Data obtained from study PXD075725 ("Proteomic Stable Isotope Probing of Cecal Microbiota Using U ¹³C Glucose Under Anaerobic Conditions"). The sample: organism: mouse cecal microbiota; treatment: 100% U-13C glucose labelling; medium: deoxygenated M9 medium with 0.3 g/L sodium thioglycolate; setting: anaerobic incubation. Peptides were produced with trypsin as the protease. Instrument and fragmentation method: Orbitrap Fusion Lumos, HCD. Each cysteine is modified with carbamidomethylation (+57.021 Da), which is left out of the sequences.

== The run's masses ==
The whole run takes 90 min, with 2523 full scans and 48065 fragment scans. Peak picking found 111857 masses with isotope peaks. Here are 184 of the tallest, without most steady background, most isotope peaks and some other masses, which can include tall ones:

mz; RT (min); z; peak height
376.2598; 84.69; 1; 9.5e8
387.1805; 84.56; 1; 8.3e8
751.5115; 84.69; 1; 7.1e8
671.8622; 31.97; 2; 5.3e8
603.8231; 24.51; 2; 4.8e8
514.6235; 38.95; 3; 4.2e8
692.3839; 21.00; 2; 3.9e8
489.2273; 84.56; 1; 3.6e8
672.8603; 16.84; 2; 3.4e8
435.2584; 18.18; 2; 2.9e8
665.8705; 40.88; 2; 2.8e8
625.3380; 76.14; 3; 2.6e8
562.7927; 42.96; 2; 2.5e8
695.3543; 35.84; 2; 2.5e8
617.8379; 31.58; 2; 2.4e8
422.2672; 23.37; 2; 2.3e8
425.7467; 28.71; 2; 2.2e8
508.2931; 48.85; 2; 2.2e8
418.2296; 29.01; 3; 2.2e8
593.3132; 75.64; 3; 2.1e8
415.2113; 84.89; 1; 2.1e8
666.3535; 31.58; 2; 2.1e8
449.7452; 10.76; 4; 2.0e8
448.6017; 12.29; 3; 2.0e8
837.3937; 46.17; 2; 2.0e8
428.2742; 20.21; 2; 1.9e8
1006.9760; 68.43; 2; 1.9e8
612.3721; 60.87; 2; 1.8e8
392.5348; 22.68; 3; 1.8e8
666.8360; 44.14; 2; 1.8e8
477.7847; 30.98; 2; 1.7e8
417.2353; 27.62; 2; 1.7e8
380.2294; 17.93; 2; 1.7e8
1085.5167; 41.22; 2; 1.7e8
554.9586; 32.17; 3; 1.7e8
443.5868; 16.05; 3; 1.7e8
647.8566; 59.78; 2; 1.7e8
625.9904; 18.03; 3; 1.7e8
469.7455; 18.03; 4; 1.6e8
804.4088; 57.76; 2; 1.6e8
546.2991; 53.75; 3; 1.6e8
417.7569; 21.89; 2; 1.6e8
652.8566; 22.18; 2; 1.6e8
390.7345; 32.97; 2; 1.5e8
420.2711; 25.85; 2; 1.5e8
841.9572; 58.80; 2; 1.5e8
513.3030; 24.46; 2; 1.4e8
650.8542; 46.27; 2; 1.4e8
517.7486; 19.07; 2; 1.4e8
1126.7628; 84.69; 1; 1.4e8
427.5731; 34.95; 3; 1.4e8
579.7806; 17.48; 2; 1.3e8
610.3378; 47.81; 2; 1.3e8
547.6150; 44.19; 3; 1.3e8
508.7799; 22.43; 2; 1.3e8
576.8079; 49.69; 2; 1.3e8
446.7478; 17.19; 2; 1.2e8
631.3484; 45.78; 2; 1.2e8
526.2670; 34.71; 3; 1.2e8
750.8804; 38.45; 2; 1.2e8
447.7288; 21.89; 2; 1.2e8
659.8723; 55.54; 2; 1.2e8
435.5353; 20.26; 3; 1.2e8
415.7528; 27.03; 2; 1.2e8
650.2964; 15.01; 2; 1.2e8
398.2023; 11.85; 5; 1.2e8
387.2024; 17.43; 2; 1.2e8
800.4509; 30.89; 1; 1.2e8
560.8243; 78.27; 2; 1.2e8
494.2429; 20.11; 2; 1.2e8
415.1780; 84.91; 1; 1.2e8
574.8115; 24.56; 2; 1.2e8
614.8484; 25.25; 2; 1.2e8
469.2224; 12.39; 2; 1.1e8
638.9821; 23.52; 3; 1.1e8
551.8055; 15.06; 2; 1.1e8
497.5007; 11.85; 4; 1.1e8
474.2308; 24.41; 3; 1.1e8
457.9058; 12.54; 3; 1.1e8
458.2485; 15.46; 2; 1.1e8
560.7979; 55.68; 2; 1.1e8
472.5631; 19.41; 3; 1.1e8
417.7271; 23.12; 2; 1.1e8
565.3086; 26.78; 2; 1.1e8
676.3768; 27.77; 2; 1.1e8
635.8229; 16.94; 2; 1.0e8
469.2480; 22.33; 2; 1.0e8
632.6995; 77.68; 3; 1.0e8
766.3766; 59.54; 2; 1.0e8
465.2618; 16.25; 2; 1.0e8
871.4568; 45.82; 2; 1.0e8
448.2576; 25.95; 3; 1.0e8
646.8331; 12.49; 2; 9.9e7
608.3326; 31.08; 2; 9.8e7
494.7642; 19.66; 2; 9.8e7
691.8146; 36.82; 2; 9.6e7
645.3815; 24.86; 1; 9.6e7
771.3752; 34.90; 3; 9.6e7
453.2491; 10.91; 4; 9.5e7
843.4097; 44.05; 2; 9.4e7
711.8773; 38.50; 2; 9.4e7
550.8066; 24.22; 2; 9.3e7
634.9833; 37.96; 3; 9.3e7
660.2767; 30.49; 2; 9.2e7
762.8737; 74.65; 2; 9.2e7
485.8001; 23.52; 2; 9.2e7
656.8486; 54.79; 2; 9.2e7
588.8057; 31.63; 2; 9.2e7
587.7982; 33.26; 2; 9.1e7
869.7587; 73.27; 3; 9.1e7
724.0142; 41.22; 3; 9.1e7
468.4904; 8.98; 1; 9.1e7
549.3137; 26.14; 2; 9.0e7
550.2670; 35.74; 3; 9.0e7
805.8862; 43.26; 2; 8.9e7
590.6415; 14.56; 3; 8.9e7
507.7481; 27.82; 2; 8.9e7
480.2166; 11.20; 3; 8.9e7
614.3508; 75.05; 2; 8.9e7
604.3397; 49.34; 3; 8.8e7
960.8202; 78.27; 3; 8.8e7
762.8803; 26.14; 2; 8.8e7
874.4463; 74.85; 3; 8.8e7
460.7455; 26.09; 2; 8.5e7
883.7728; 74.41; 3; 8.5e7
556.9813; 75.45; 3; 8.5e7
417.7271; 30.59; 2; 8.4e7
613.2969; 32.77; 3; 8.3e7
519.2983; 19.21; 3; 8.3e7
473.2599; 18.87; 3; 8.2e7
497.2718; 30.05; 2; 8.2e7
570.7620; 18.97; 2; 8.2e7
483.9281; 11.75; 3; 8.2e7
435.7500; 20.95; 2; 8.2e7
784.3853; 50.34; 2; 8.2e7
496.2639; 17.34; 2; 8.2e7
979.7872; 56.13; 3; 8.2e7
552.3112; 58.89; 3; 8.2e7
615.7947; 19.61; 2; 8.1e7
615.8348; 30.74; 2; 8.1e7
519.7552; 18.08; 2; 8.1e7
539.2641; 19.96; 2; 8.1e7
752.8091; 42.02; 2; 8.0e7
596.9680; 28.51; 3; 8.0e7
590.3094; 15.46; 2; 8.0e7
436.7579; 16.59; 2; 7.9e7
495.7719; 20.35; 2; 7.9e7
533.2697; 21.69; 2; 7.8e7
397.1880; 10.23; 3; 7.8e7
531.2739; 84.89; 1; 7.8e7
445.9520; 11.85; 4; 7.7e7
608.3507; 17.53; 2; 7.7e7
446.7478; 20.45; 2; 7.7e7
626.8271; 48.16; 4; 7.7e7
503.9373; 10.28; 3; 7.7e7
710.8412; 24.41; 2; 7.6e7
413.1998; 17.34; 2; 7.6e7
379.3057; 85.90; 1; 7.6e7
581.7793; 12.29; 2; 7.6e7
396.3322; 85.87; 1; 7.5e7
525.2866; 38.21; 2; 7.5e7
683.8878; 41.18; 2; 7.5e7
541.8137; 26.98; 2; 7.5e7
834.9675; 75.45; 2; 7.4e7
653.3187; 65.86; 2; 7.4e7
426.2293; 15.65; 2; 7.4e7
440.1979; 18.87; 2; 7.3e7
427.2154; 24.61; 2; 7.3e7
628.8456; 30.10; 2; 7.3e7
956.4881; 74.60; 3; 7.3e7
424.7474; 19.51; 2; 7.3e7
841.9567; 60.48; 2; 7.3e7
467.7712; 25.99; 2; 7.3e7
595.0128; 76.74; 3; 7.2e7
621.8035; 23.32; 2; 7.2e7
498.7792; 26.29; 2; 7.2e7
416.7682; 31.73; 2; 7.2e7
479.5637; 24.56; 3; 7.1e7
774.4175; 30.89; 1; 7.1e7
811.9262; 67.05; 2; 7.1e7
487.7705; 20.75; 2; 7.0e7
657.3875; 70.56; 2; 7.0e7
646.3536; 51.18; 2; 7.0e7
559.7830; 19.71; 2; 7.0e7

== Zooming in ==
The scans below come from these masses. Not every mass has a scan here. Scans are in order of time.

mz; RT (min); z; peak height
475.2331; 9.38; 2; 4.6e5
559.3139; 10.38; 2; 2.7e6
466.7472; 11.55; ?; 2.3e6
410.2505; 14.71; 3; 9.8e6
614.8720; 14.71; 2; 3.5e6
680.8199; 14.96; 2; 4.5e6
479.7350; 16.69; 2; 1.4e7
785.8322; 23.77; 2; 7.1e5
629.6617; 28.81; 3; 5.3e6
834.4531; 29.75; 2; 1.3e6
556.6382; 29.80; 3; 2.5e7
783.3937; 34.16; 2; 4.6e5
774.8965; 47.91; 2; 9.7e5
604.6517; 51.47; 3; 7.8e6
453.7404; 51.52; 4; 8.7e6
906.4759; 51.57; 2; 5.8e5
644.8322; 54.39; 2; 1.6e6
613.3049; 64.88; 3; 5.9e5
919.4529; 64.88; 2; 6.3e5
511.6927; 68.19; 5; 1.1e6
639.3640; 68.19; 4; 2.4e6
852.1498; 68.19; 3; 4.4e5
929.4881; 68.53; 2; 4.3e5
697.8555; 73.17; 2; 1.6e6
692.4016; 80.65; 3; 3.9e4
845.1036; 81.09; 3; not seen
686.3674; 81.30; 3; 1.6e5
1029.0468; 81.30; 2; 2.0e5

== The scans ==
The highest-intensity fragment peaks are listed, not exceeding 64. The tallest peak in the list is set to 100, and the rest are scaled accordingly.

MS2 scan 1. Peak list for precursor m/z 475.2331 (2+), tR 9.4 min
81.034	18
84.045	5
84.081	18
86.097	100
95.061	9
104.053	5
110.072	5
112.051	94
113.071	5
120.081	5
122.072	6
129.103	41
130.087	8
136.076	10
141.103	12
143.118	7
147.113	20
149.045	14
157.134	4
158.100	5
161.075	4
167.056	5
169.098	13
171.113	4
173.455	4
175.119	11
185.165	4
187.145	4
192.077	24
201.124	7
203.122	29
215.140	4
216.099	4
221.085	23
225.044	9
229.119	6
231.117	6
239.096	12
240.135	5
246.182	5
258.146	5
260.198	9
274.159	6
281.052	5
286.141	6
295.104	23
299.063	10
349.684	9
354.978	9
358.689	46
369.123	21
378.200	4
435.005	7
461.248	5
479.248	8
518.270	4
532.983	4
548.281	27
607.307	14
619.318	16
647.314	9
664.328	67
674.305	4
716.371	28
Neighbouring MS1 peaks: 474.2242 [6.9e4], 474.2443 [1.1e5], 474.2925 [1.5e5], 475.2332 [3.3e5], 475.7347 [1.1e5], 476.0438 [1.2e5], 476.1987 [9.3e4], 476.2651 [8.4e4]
Suggested sequence: DGIGGATGSSK (high)
Marked peaks: 147.113 (y1); 378.200 (y4); 479.248 (y5); 607.307 (y7); 664.328 (y8); 286.141 (b3); 129.103 (y1-H2O); 130.087 (y1-NH3); 258.146 (a3); 84.081 (immonium K-NH3); 86.097 (immonium L/I)
Probably mixed in: MVPASGAASR (2+, m/z 473.74): 175.119 (y1); 231.117 (b2); 461.248 (y5); 548.281 (y6); 619.318 (y7); 716.371 (y8)

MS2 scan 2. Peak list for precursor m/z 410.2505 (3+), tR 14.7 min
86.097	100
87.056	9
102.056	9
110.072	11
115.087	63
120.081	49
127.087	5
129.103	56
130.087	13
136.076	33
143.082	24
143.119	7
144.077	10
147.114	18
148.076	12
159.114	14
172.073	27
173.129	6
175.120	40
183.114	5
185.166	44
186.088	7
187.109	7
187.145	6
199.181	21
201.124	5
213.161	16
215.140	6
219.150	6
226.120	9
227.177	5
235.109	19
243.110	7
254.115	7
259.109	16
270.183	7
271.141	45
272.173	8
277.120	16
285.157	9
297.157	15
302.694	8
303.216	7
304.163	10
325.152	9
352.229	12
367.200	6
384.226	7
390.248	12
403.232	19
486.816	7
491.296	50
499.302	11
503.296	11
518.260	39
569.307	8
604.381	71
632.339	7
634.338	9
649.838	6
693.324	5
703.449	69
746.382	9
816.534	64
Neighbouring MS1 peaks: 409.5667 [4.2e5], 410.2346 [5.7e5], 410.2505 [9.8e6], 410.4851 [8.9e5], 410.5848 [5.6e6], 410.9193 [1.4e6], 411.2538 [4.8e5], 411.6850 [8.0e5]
Suggested sequence: AANGVIVITSKR (high)
Marked peaks: 175.120 (y1); 303.216 (y2); 390.248 (y3); 491.296 (y4); 604.381 (y5); 302.694 (y5(2+)); 703.449 (y6); 352.229 (y6(2+)); 816.534 (y7); 486.816 (y9(2+)); 143.082 (b2); 115.087 (a2); 144.077 (int(NG-CO)); 172.073 (int(NG)); 185.166 (int(VI-CO)); 186.088 (int(AN)); 187.145 (int(IT-CO)); 213.161 (int(VI)); 215.140 (int(IT)); 243.110 (int(ANG)); 270.183 (int(GVI)); 271.141 (int(NGV)); 384.226 (int(NGVI)); 86.097 (immonium L/I); 87.056 (immonium N)

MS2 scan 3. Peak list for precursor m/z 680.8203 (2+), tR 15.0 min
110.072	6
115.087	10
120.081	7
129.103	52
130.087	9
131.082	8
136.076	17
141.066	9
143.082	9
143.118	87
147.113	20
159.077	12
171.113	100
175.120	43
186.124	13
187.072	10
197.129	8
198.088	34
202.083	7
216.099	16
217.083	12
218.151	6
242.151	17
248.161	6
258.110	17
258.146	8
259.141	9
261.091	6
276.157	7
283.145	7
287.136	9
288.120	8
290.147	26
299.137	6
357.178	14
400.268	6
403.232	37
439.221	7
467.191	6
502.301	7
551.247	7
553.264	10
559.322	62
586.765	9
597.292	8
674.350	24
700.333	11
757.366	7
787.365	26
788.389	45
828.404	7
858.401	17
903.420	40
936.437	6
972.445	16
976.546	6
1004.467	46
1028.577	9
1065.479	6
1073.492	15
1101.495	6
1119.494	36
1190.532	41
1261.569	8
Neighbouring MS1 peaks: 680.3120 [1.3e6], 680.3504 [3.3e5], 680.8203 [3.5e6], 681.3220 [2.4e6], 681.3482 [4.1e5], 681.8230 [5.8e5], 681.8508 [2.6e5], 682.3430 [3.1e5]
Suggested sequence: ASGATNASFNYEK selected as M+1 (fairly high)
Marked peaks: 147.113 (y1); 276.157 (y2); 439.221 (y3); 553.264 (y4); 700.333 (y5); 787.365 (y6); 858.401 (y7); 972.445 (y8); 1073.492 (y9); 159.077 (b2); 216.099 (b3); 287.136 (b4); 129.103 (y1-H2O); 130.087 (y1-NH3); 258.146 (y2-H2O); 141.066 (b2-H2O); 198.088 (b3-H2O); 131.082 (a2); 259.141 (a4); 120.081 (immonium F); 136.076 (immonium Y)

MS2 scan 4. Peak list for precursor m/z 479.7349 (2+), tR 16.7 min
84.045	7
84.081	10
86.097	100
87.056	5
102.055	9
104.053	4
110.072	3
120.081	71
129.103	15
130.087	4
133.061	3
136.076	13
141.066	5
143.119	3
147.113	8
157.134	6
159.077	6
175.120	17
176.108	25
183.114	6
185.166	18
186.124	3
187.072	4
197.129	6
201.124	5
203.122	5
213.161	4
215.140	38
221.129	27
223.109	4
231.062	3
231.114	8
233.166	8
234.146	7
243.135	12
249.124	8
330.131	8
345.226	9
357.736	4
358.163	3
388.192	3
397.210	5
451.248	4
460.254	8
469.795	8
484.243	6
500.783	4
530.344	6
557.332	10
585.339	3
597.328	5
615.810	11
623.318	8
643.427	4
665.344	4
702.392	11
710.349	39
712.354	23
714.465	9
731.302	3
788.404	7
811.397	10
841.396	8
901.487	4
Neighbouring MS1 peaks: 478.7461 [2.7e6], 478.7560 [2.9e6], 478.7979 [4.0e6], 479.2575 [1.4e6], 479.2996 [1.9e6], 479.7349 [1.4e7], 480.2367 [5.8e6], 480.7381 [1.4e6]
Suggested sequence: FTSYDAVR (high)
Marked peaks: 175.120 (y1); 345.226 (y3); 460.254 (y4); 623.318 (y5); 710.349 (y6); 811.397 (y7); 249.124 (b2); 231.114 (b2-H2O); 221.129 (a2); 120.081 (immonium F); 136.076 (immonium Y)

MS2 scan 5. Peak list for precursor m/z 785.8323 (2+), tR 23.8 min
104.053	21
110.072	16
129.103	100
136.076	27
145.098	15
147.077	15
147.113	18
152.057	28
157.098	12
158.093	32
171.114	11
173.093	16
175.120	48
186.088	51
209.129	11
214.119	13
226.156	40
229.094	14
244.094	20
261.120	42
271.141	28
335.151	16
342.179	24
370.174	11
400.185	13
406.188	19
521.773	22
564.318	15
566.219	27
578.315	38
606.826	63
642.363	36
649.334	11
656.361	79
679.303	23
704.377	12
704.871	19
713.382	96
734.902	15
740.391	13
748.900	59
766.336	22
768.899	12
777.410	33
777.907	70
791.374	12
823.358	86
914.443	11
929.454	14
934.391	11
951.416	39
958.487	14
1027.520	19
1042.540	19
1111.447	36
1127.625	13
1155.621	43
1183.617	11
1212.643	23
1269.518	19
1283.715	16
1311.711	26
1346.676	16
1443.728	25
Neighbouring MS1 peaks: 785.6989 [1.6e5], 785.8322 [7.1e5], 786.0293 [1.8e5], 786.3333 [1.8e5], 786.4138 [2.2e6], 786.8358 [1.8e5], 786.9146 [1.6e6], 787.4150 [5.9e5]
Suggested sequence: LGMGTCQGSLCACR (high)
Marked peaks: 175.120 (y1); 335.151 (y2); 406.188 (y3); 566.219 (y4); 679.303 (y5); 766.336 (y6); 823.358 (y7); 951.416 (y8); 1111.447 (y9); 1269.518 (y11); 171.114 (b2); 158.093 (y1-NH3); 934.391 (y8-NH3); 104.053 (immonium M)

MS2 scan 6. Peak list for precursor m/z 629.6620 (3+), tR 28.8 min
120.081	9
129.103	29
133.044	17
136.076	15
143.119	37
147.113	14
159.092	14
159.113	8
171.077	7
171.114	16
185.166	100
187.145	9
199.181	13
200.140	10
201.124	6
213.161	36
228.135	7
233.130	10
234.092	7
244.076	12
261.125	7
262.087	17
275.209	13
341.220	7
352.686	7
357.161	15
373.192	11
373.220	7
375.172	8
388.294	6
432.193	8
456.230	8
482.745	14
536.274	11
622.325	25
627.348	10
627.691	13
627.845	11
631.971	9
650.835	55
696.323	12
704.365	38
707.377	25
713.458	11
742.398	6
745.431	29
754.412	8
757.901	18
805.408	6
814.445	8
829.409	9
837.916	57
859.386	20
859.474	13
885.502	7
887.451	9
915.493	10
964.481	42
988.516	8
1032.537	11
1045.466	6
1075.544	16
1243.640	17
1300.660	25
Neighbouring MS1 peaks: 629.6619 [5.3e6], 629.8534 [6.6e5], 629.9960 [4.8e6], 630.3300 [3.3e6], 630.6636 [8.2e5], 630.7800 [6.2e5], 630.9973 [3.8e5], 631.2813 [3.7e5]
Suggested sequence: IVCTIGPASENPEMIKK (high)
Marked peaks: 147.113 (y1); 275.209 (y2); 388.294 (y3); 745.431 (y6); 373.220 (y6(2+)); 859.474 (y7); 988.516 (y8); 1075.544 (y9); 1243.640 (y11); 622.325 (y11(2+)); 1300.660 (y12); 650.835 (y12(2+)); 707.377 (y13(2+)); 757.901 (y14(2+)); 837.916 (y15(2+)); 887.451 (y16(2+)); 213.161 (b2); 373.192 (b3); 129.103 (y1-H2O); 829.409 (y15-NH3(2+)); 456.230 (b4-H2O); 185.166 (a2); 143.119 (int(IG-CO)); 171.114 (int(IG)); 234.092 (int(CT-CO)); 244.076 (int(CT-H2O)); 262.087 (int(CT)); 357.161 (int(CTI-H2O)); 375.172 (int(CTI)); 432.193 (int(CTIG)); 133.044 (immonium C(cam))

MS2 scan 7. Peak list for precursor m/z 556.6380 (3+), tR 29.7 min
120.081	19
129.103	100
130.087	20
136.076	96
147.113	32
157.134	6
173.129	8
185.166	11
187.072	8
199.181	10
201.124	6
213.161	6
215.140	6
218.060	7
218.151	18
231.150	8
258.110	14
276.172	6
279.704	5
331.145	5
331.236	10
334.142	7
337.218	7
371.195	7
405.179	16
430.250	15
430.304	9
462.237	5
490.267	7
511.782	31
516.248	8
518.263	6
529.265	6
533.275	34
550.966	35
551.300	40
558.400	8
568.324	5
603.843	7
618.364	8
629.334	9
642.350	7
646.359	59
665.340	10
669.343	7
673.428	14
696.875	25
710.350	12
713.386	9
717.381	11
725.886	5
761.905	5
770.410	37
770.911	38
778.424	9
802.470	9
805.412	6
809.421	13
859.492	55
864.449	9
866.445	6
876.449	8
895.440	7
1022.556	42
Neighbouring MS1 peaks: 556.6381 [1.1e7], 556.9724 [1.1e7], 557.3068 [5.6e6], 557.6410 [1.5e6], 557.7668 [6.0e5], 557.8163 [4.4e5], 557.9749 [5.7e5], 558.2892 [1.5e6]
Suggested sequence: KFGEAIYGEDKVLAK (high)
Marked peaks: 147.113 (y1); 218.151 (y2); 331.236 (y3); 430.304 (y4); 558.400 (y5); 279.704 (y5(2+)); 673.428 (y6); 337.218 (y6(2+)); 802.470 (y7); 859.492 (y8); 430.250 (y8(2+)); 1022.556 (y9); 511.782 (y9(2+)); 568.324 (y10(2+)); 603.843 (y11(2+)); 696.875 (y13(2+)); 770.410 (y14(2+)); 276.172 (b2); 462.237 (b4); 533.275 (b5); 646.359 (b6); 809.421 (b7); 866.445 (b8); 669.343 (b12(2+)); 725.886 (b13(2+)); 129.103 (y1-H2O); 130.087 (y1-NH3); 201.124 (y2-NH3); 516.248 (b5-NH3); 629.334 (b6-NH3); 618.364 (a6); 550.966 (precursor-NH3(3+)); 185.166 (int(VL-CO)); 187.072 (int(GE)); 213.161 (int(VL)); 258.110 (int(GEA)); 334.142 (int(FGE)); 371.195 (int(GEAI)); 405.179 (int(FGEA)); 120.081 (immonium F); 136.076 (immonium Y); 551.300 (precursor-NH3(3+)+i); 770.911 (y14(2+)+i)

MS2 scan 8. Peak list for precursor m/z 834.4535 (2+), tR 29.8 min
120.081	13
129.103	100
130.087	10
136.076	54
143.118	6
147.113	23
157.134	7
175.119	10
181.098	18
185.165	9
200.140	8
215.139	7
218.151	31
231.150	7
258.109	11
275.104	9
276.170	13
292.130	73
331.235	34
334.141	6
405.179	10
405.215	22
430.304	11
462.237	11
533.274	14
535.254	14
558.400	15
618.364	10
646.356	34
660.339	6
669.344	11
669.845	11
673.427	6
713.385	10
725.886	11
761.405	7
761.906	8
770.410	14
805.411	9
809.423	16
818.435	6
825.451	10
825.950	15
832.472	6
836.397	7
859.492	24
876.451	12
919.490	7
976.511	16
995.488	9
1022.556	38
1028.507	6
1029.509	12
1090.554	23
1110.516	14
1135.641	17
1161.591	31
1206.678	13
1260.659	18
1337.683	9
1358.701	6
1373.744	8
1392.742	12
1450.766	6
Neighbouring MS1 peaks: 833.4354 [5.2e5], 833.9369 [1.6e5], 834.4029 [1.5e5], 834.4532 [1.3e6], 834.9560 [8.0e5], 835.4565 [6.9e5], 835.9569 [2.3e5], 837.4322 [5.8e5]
The same neutral mass as scan 7, at another charge and at about the same time. The peaks in common include scan 7's y2, y3, y4, y5, y6, y8, y9 and y14(2+).
Suggested sequence: KFGEAIYGEDKVLAK (high)
Marked peaks: 147.113 (y1); 218.151 (y2); 331.235 (y3); 430.304 (y4); 558.400 (y5); 673.427 (y6); 859.492 (y8); 1022.556 (y9); 1135.641 (y10); 1206.678 (y11); 1392.742 (y13); 770.410 (y14(2+)); 276.170 (b2); 462.237 (b4); 533.274 (b5); 646.356 (b6); 809.423 (b7); 405.215 (b7(2+)); 995.488 (b9); 1110.516 (b10); 1337.683 (b12); 669.344 (b12(2+)); 1450.766 (b13); 725.886 (b13(2+)); 761.405 (b14(2+)); 129.103 (y1-H2O); 130.087 (y1-NH3); 200.140 (y2-H2O); 660.339 (b12-H2O(2+)); 618.364 (a6); 825.451 (precursor-H2O(2+)); 825.950 (precursor-NH3(2+)); 258.109 (int(GEA)); 334.141 (int(FGE)); 405.179 (int(FGEA)); 120.081 (immonium F); 136.076 (immonium Y); 669.845 (b12(2+)+i); 761.906 (b14(2+)+i)

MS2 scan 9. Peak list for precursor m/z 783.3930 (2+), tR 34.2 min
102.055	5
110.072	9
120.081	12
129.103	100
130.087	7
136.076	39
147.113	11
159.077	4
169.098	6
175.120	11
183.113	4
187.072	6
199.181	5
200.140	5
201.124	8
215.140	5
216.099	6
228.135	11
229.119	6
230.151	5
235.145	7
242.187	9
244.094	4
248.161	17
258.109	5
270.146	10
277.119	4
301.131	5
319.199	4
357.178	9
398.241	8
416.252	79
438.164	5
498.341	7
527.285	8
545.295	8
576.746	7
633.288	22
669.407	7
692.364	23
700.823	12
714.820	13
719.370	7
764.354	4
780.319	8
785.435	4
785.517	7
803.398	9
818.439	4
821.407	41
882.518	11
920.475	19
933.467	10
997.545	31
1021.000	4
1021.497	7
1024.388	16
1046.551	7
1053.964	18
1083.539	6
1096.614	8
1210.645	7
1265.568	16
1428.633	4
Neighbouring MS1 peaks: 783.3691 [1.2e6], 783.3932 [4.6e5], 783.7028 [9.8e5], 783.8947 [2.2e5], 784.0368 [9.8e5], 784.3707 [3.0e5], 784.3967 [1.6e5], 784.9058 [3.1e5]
Suggested sequence: LNEYLDVTQQASGK (fairly high)
Marked peaks: 147.113 (y1); 719.370 (y7); 818.439 (y8); 933.467 (y9); 1046.551 (y10); 228.135 (b2); 357.178 (b3); 129.103 (y1-H2O); 130.087 (y1-NH3); 200.140 (a2); 102.055 (immonium E); 136.076 (immonium Y)
Probably mixed in: IKYDRTEDEDYVEFEPATK (3+, m/z 783.37): 242.187 (b2); 248.161 (y2); 319.199 (y3); 416.252 (y4); 545.295 (y5); 692.364 (y6); 821.407 (y7); 920.475 (y8); 1021.497 (b8); 1083.539 (y9); 1265.568 (b10); 1428.633 (b11)

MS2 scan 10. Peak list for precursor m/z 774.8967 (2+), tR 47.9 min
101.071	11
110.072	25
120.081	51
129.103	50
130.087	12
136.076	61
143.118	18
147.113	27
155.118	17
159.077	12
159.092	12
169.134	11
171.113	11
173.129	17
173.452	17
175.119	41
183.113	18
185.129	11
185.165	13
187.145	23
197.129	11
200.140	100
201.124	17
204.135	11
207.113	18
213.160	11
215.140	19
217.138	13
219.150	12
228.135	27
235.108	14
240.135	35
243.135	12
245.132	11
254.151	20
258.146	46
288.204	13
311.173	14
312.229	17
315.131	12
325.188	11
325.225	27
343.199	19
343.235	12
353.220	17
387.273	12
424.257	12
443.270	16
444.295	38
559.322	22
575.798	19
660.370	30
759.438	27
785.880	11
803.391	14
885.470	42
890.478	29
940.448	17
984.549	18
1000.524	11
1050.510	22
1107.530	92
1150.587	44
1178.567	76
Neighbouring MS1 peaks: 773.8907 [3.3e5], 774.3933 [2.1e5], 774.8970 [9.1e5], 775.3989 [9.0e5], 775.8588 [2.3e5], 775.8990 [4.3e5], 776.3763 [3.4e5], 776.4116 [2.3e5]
Suggested sequence: VGTIAGCMVTDGVIR (high)
Marked peaks: 175.119 (y1); 288.204 (y2); 387.273 (y3); 444.295 (y4); 559.322 (y5); 660.370 (y6); 759.438 (y7); 890.478 (y8); 1050.510 (y9); 1107.530 (y10); 1178.567 (y11); 258.146 (b3); 240.135 (b3-H2O); 353.220 (b4-H2O); 424.257 (b5-H2O); 129.103 (a2); 343.199 (int(GTIA))

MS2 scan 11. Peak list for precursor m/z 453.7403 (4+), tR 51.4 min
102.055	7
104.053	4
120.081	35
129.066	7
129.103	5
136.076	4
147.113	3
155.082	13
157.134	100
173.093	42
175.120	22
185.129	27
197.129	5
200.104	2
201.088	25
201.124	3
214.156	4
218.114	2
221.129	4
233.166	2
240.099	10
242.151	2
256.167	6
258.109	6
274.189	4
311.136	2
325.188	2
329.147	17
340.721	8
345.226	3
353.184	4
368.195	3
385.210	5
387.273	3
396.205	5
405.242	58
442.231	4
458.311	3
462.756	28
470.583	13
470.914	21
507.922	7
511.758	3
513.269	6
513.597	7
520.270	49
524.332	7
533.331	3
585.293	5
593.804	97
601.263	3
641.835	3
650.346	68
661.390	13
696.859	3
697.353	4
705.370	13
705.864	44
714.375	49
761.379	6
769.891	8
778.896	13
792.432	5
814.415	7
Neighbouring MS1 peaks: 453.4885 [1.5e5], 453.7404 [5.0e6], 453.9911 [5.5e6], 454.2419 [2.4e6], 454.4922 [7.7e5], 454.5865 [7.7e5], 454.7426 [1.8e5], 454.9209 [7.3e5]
Suggested sequence: ALAEQLFDDERHIVR (high)
Marked peaks: 175.120 (y1); 274.189 (y2); 387.273 (y3); 524.332 (y4); 340.721 (y5(2+)); 405.242 (y6(2+)); 462.756 (y7(2+)); 520.270 (y8(2+)); 593.804 (y9(2+)); 396.205 (y9(3+)); 650.346 (y10(2+)); 714.375 (y11(2+)); 778.896 (y12(2+)); 814.415 (y13(2+)); 185.129 (b2); 256.167 (b3); 385.210 (b4); 513.269 (b5); 769.891 (b13(2+)); 513.597 (b13(3+)); 511.758 (y8-NH3(2+)); 585.293 (y9-NH3(2+)); 641.835 (y10-NH3(2+)); 705.370 (y11-H2O(2+)); 705.864 (y11-NH3(2+)); 761.379 (b13-NH3(2+)); 157.134 (a2); 173.093 (int(AE-CO)); 201.088 (int(AE)); 214.156 (int(QL-CO)); 240.099 (int(EQ-H2O)); 242.151 (int(QL)); 258.109 (int(EQ)); 311.136 (int(AEQ-H2O)); 329.147 (int(AEQ)); 442.231 (int(LAEQ)); 102.055 (immonium E); 120.081 (immonium F)

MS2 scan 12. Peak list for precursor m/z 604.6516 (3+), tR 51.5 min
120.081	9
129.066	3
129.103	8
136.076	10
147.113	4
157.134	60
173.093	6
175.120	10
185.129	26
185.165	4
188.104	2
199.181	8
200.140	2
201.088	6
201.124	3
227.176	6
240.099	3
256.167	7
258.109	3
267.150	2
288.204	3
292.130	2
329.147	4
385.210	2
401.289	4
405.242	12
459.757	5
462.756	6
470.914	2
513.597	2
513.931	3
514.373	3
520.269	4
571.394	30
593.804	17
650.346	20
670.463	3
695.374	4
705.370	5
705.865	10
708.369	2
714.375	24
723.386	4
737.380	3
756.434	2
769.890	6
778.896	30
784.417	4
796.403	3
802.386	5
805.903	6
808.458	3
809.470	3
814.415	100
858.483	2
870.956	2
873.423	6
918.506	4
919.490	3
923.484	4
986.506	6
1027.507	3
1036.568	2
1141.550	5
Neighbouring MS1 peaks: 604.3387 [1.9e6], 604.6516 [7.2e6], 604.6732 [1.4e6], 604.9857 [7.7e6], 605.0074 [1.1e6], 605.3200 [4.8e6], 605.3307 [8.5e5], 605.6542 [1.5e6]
Same neutral mass as scan 11, at another charge and at about the same time. The peaks in common include that scan's y6(2+), y7(2+), y8(2+), y9(2+), y10(2+), y11(2+), y12(2+) and y13(2+).
Suggested sequence: ALAEQLFDDERHIVR (high)
Marked peaks: 175.120 (y1); 809.470 (y6); 405.242 (y6(2+)); 462.756 (y7(2+)); 520.269 (y8(2+)); 593.804 (y9(2+)); 650.346 (y10(2+)); 714.375 (y11(2+)); 778.896 (y12(2+)); 814.415 (y13(2+)); 870.956 (y14(2+)); 185.129 (b2); 256.167 (b3); 385.210 (b4); 769.890 (b13(2+)); 705.370 (y11-H2O(2+)); 705.865 (y11-NH3(2+)); 805.903 (y13-NH3(2+)); 157.134 (a2); 173.093 (int(AE-CO)); 201.088 (int(AE)); 240.099 (int(EQ-H2O)); 258.109 (int(EQ)); 329.147 (int(AEQ)); 120.081 (immonium F)

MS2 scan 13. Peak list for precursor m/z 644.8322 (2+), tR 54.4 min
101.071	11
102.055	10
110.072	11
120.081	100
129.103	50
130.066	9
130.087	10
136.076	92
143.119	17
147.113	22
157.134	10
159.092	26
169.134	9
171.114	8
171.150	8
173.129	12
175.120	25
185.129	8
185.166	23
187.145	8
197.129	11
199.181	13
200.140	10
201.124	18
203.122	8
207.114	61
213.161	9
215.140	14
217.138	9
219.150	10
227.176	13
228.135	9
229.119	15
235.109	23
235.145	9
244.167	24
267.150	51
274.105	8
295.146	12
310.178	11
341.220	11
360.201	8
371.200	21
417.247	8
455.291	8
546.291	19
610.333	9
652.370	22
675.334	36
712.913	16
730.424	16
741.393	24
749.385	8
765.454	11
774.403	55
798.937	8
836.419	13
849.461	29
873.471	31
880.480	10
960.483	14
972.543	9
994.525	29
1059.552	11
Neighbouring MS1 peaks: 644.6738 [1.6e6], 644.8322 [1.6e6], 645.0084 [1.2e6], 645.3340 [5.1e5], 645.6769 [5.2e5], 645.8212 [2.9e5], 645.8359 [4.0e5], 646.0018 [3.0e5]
Suggested sequence: FFNDITLQYK (high)
Marked peaks: 147.113 (y1); 310.178 (y2); 652.370 (y5); 765.454 (y6); 880.480 (y7); 994.525 (y8); 295.146 (b2); 129.103 (y1-H2O); 130.087 (y1-NH3); 267.150 (a2); 101.071 (immonium Q); 120.081 (immonium F); 136.076 (immonium Y)

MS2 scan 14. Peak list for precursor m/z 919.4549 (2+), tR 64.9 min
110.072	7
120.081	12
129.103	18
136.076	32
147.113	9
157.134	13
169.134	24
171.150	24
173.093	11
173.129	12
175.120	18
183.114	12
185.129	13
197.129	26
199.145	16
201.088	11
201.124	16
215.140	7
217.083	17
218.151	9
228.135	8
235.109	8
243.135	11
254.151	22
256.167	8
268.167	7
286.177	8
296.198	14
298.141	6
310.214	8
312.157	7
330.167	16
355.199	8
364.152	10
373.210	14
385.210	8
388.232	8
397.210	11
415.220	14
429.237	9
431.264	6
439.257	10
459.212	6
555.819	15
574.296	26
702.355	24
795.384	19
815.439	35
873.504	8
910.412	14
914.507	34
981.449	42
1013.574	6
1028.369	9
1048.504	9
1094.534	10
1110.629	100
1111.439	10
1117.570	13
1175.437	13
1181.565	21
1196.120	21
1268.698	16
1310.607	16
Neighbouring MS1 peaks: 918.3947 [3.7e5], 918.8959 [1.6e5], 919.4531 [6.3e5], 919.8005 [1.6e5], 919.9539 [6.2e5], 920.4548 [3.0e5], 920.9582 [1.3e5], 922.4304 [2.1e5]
Suggested sequence: VVSEIESIADGCFNVAK (high)
Marked peaks: 147.113 (y1); 218.151 (y2); 431.264 (y4); 795.384 (y7); 910.412 (y8); 981.449 (y9); 1094.534 (y10); 1181.565 (y11); 1310.607 (y12); 199.145 (b2); 286.177 (b3); 415.220 (b4); 129.103 (y1-H2O); 201.124 (y2-NH3); 268.167 (b3-H2O); 397.210 (b4-H2O); 171.150 (a2); 312.157 (int(SEI-H2O)); 330.167 (int(SEI)); 429.237 (int(VSEI)); 459.212 (int(SEIE)); 120.081 (immonium F)

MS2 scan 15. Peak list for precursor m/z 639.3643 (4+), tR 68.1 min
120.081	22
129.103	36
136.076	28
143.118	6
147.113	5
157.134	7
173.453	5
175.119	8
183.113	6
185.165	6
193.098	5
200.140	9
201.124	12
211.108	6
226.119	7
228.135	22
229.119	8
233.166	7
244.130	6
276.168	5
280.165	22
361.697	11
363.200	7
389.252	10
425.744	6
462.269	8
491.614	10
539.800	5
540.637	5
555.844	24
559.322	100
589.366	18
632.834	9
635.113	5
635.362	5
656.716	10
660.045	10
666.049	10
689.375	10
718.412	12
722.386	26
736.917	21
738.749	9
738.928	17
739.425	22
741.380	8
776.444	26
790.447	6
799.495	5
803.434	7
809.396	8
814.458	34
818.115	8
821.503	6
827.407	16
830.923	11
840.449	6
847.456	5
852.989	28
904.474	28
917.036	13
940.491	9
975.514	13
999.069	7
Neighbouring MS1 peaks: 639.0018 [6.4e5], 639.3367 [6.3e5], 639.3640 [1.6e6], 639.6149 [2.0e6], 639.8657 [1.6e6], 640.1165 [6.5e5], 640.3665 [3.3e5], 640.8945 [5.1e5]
Suggested sequence: INLNRPIKEVLADLDKYPVSTR (high)
Marked peaks: 175.119 (y1); 276.168 (y2); 363.200 (y3); 462.269 (y4); 559.322 (y5); 280.165 (y5(2+)); 722.386 (y6); 361.697 (y6(2+)); 425.744 (y7(2+)); 539.800 (y9(2+)); 632.834 (y11(2+)); 689.375 (y12(2+)); 803.434 (y14(2+)); 738.749 (y19(3+)); 776.444 (y20(3+)); 814.458 (y21(3+)); 228.135 (b2); 821.503 (b7); 738.928 (b13(2+)); 852.989 (b15(2+)); 917.036 (b16(2+)); 666.049 (b17(3+)); 211.108 (b2-NH3); 200.140 (a2); 635.113 (precursor-NH3(4+)); 244.130 (int(DK)); 136.076 (immonium Y); 635.362 (precursor-NH3(4+)+i); 739.425 (b13(2+)+i)
Probably mixed in: DLHNFTVLAGEESIITR (3+, m/z 639.00): 229.119 (b2); 389.252 (y3); 589.366 (y5); 718.412 (y6); 827.407 (b7); 847.456 (y7); 904.474 (y8); 940.491 (b8); 975.514 (y9)

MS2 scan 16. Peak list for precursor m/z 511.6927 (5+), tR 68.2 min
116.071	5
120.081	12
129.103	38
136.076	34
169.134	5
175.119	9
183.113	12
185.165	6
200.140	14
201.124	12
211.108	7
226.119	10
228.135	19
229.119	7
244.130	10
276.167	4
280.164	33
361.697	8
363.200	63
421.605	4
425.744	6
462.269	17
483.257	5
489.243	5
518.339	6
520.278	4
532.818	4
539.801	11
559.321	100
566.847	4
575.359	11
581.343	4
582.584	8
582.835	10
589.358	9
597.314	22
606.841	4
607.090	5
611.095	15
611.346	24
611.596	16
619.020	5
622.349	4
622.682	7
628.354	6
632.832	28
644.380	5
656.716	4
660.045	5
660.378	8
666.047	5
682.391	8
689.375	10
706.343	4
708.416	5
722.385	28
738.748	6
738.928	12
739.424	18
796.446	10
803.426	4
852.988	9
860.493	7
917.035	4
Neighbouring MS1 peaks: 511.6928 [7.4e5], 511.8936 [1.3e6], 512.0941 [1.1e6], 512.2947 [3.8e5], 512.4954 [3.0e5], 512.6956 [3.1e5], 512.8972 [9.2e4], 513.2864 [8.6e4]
Same neutral mass as scan 15, at another charge and at about the same time. Recurring here: scan 15's y6, y6(2+), y7(2+), y9(2+), y11(2+), y12(2+), y14(2+) and y19(3+).
Suggested sequence: INLNRPIKEVLADLDKYPVSTR (high)
Marked peaks: 175.119 (y1); 276.167 (y2); 363.200 (y3); 462.269 (y4); 559.321 (y5); 280.164 (y5(2+)); 722.385 (y6); 361.697 (y6(2+)); 425.744 (y7(2+)); 483.257 (y8(2+)); 539.801 (y9(2+)); 597.314 (y10(2+)); 632.832 (y11(2+)); 689.375 (y12(2+)); 803.426 (y14(2+)); 738.748 (y19(3+)); 228.135 (b2); 708.416 (b6); 589.358 (b10(2+)); 738.928 (b13(2+)); 852.988 (b15(2+)); 917.035 (b16(2+)); 666.047 (b17(3+)); 211.108 (b2-NH3); 200.140 (a2); 201.124 (int(EV-CO)); 229.119 (int(EV)); 244.130 (int(DK)); 520.278 (int(LDKY)); 136.076 (immonium Y); 739.424 (b13(2+)+i)

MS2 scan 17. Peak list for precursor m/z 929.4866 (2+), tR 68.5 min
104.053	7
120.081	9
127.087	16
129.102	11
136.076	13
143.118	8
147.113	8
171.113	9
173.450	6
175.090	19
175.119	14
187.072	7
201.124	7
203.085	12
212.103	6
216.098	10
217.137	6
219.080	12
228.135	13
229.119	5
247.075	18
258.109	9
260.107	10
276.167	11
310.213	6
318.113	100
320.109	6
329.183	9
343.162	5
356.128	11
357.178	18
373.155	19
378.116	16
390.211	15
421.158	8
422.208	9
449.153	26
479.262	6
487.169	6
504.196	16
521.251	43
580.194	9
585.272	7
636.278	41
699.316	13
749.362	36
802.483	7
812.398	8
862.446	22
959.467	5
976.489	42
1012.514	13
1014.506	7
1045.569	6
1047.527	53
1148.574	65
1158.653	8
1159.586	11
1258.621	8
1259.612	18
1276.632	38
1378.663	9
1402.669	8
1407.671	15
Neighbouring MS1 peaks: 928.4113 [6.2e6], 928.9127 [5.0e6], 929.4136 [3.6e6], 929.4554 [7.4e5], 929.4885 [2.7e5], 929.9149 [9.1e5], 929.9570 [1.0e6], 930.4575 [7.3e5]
Suggested sequence: SGAEGGQIIENPILANFK (fairly high)
Marked peaks: 147.113 (y1); 479.262 (y4); 802.483 (y7); 1045.569 (y9); 1158.653 (y10); 216.098 (b3); 129.102 (y1-H2O); 120.081 (immonium F)
Probably mixed in: AMDMMQTANLLDMNTR (2+, m/z 928.41): 175.119 (y1); 203.085 (b2); 276.167 (y2); 318.113 (b3); 390.211 (y3); 449.153 (b4); 521.251 (y4); 580.194 (b5); 636.278 (y5); 749.362 (y6); 862.446 (y7); 976.489 (y8); 1047.527 (y9); 1148.574 (y10); 1276.632 (y11); 1407.671 (y12)

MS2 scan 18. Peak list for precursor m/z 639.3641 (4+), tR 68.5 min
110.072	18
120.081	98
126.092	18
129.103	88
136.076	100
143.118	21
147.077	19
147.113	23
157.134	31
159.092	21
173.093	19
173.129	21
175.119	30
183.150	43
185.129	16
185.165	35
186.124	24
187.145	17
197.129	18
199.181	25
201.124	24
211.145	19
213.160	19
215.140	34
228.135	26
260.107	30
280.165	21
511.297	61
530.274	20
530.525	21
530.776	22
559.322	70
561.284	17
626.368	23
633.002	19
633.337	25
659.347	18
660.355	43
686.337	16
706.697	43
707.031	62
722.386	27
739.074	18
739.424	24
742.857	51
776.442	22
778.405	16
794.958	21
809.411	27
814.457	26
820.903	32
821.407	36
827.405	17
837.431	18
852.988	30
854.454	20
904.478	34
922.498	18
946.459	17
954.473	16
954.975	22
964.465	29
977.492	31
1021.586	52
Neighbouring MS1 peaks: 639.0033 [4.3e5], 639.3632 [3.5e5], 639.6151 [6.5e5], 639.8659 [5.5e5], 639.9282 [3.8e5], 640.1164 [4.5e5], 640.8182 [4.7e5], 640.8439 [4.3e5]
The same neutral mass as scan 16, at another charge and at about the same time. The peaks in common include that scan's b2, b15(2+), y1, y5, y5(2+) and y6.
Suggested sequence: INLNRPIKEVLADLDKYPVSTR (fairly high)
Marked peaks: 175.119 (y1); 559.322 (y5); 280.165 (y5(2+)); 722.386 (y6); 776.442 (y20(3+)); 814.457 (y21(3+)); 228.135 (b2); 852.988 (b15(2+)); 136.076 (immonium Y)

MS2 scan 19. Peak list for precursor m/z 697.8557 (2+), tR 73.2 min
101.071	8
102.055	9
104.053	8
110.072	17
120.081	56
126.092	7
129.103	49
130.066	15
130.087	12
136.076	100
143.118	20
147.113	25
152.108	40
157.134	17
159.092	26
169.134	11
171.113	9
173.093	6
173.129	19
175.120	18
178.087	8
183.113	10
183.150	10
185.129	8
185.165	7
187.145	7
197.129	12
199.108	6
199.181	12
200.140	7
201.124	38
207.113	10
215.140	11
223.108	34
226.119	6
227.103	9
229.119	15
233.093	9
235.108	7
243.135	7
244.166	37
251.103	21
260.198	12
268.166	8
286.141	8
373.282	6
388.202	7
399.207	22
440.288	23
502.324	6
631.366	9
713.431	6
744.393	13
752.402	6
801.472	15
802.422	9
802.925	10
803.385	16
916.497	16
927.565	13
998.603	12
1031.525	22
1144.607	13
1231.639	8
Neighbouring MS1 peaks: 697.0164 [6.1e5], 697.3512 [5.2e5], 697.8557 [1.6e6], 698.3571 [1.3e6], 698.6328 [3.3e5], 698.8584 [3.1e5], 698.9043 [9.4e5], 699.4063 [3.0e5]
Suggested sequence: unidentified

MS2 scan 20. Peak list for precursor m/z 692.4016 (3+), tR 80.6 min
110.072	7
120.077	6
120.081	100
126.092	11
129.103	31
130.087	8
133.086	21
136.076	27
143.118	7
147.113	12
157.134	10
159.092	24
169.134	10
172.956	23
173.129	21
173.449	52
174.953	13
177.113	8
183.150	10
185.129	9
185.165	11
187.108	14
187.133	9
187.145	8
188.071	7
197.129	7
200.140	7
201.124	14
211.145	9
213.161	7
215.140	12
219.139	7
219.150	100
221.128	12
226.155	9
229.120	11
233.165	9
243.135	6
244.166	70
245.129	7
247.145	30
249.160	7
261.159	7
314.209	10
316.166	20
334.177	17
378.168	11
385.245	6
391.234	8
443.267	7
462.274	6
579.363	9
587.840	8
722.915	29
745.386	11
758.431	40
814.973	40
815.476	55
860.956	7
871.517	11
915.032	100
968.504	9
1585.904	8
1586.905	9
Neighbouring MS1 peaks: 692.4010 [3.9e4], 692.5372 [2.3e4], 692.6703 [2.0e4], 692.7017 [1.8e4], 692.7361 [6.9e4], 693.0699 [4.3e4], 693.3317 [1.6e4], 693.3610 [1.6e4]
Suggested sequence: FVSILAGLDTIRDVIAFPK (high)
Marked peaks: 147.113 (y1); 244.166 (y2); 391.234 (y3); 462.274 (y4); 722.915 (y13(2+)); 758.431 (y14(2+)); 814.973 (y15(2+)); 871.517 (y16(2+)); 915.032 (y17(2+)); 247.145 (b2); 334.177 (b3); 129.103 (y1-H2O); 130.087 (y1-NH3); 226.155 (y2-H2O); 316.166 (b3-H2O); 219.150 (a2); 157.134 (int(LA-CO)); 173.129 (int(SI-CO)); 185.129 (int(LA)); 185.165 (int(VI-CO)); 187.108 (int(VS)); 187.145 (int(TI-CO)); 197.129 (int(TI-H2O)); 201.124 (int(SI)); 213.161 (int(VI)); 215.140 (int(TI)); 229.120 (int(LD)); 245.129 (int(FP)); 314.209 (int(SIL)); 385.245 (int(SILA)); 120.081 (immonium F); 815.476 (y15(2+)+i)

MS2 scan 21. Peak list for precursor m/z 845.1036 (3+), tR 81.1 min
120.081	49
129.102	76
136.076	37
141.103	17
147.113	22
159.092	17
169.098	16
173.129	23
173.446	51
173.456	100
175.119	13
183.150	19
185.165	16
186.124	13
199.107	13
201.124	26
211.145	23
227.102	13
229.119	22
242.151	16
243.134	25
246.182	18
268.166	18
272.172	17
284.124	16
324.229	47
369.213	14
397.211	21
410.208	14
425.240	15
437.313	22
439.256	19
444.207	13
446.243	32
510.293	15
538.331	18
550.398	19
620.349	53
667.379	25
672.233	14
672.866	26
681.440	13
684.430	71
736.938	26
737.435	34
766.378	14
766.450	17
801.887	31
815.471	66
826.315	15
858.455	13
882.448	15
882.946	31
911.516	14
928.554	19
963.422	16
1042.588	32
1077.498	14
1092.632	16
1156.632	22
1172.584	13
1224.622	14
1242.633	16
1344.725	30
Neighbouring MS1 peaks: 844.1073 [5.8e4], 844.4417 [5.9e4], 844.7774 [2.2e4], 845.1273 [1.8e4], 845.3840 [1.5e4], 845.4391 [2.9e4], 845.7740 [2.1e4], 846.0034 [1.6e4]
Suggested sequence: no confident match

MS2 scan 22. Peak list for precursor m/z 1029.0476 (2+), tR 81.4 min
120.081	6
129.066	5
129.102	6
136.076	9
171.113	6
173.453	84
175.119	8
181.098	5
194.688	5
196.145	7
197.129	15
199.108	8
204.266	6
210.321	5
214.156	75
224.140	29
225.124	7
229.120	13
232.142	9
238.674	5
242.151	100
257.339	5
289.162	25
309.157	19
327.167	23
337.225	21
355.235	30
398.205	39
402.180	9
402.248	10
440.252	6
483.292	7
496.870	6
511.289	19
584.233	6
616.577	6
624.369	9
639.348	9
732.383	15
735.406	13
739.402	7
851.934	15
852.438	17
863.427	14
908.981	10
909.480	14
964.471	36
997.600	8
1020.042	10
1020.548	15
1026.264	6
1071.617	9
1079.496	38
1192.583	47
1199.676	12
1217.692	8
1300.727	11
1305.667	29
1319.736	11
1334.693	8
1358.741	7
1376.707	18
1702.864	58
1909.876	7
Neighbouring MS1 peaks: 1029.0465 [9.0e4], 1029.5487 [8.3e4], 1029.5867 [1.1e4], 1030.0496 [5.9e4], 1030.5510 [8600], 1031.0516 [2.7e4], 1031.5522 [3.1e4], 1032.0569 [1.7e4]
Suggested sequence: QIIPTQALLDTMCGLLGGR (high)
Marked peaks: 175.119 (y1); 232.142 (y2); 289.162 (y3); 402.248 (y4); 732.383 (y7); 863.427 (y8); 964.471 (y9); 1079.496 (y10); 1192.583 (y11); 1305.667 (y12); 1376.707 (y13); 1702.864 (y16); 851.934 (y16(2+)); 242.151 (b2); 355.235 (b3); 224.140 (b2-H2O); 225.124 (b2-NH3); 337.225 (b3-H2O); 735.406 (b7-NH3); 214.156 (a2); 1020.042 (precursor-H2O(2+)); 171.113 (int(GL)); 181.098 (int(PT-H2O)); 199.108 (int(PT)); 229.120 (int(LD)); 309.157 (int(PTQ-H2O)); 327.167 (int(PTQ)); 398.205 (int(PTQA)); 440.252 (int(IPTQ)); 511.289 (int(PTQAL)); 624.369 (int(PTQALL)); 852.438 (y16(2+)+i); 1020.548 (precursor-H2O(2+)+i)

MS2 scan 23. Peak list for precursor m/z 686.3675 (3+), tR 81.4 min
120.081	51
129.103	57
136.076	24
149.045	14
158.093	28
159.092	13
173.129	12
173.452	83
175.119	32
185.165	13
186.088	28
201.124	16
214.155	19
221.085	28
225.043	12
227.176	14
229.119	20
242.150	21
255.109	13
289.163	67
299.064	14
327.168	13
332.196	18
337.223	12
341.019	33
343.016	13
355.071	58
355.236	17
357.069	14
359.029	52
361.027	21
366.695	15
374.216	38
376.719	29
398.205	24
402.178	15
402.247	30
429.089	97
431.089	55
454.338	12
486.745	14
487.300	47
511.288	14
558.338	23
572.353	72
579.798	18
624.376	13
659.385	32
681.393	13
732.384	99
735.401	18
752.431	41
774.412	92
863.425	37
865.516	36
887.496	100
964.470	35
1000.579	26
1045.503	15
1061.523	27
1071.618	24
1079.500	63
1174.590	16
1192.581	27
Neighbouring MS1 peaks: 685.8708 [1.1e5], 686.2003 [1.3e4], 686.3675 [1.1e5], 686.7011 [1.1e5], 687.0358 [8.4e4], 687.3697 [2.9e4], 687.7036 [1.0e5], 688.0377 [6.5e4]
The same neutral mass as scan 22, at another charge and at about the same time. Shared peaks include that scan's y1, y3, y4, y7, y8, y9, y10 and y11.
Suggested sequence: QIIPTQALLDTMCGLLGGR (high)
Marked peaks: 175.119 (y1); 289.163 (y3); 402.247 (y4); 572.353 (y6); 732.384 (y7); 366.695 (y7(2+)); 863.425 (y8); 964.470 (y9); 1079.500 (y10); 1192.581 (y11); 242.150 (b2); 355.236 (b3); 681.393 (b6); 752.431 (b7); 865.516 (b8); 158.093 (y1-NH3); 337.223 (b3-H2O); 735.401 (b7-NH3); 214.155 (a2); 327.168 (int(PTQ)); 398.205 (int(PTQA)); 511.288 (int(PTQAL)); 624.376 (int(PTQALL))

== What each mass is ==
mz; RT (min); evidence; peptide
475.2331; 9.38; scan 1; DGIGGATGSSK
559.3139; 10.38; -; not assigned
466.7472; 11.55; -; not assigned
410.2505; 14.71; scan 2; AANGVIVITSKR
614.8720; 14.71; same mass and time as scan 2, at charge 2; AANGVIVITSKR
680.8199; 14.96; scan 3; ASGATNASFNYEK selected as M+1
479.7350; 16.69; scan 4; FTSYDAVR
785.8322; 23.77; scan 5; LGMGTCQGSLCACR
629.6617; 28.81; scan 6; IVCTIGPASENPEMIKK
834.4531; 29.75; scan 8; KFGEAIYGEDKVLAK
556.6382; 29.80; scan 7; KFGEAIYGEDKVLAK
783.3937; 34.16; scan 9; LNEYLDVTQQASGK
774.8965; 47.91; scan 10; VGTIAGCMVTDGVIR
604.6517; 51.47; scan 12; ALAEQLFDDERHIVR
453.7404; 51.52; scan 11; ALAEQLFDDERHIVR
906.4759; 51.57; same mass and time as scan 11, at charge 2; ALAEQLFDDERHIVR
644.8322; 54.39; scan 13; FFNDITLQYK
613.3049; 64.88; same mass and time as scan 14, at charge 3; VVSEIESIADGCFNVAK
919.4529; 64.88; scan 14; VVSEIESIADGCFNVAK
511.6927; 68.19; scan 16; INLNRPIKEVLADLDKYPVSTR
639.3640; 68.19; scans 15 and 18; INLNRPIKEVLADLDKYPVSTR
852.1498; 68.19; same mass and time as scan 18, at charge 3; INLNRPIKEVLADLDKYPVSTR
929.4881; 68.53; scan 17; SGAEGGQIIENPILANFK
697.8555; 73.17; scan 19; not assigned
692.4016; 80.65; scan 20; FVSILAGLDTIRDVIAFPK
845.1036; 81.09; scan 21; not assigned
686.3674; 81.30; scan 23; QIIPTQALLDTMCGLLGGR
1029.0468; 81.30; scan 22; QIIPTQALLDTMCGLLGGR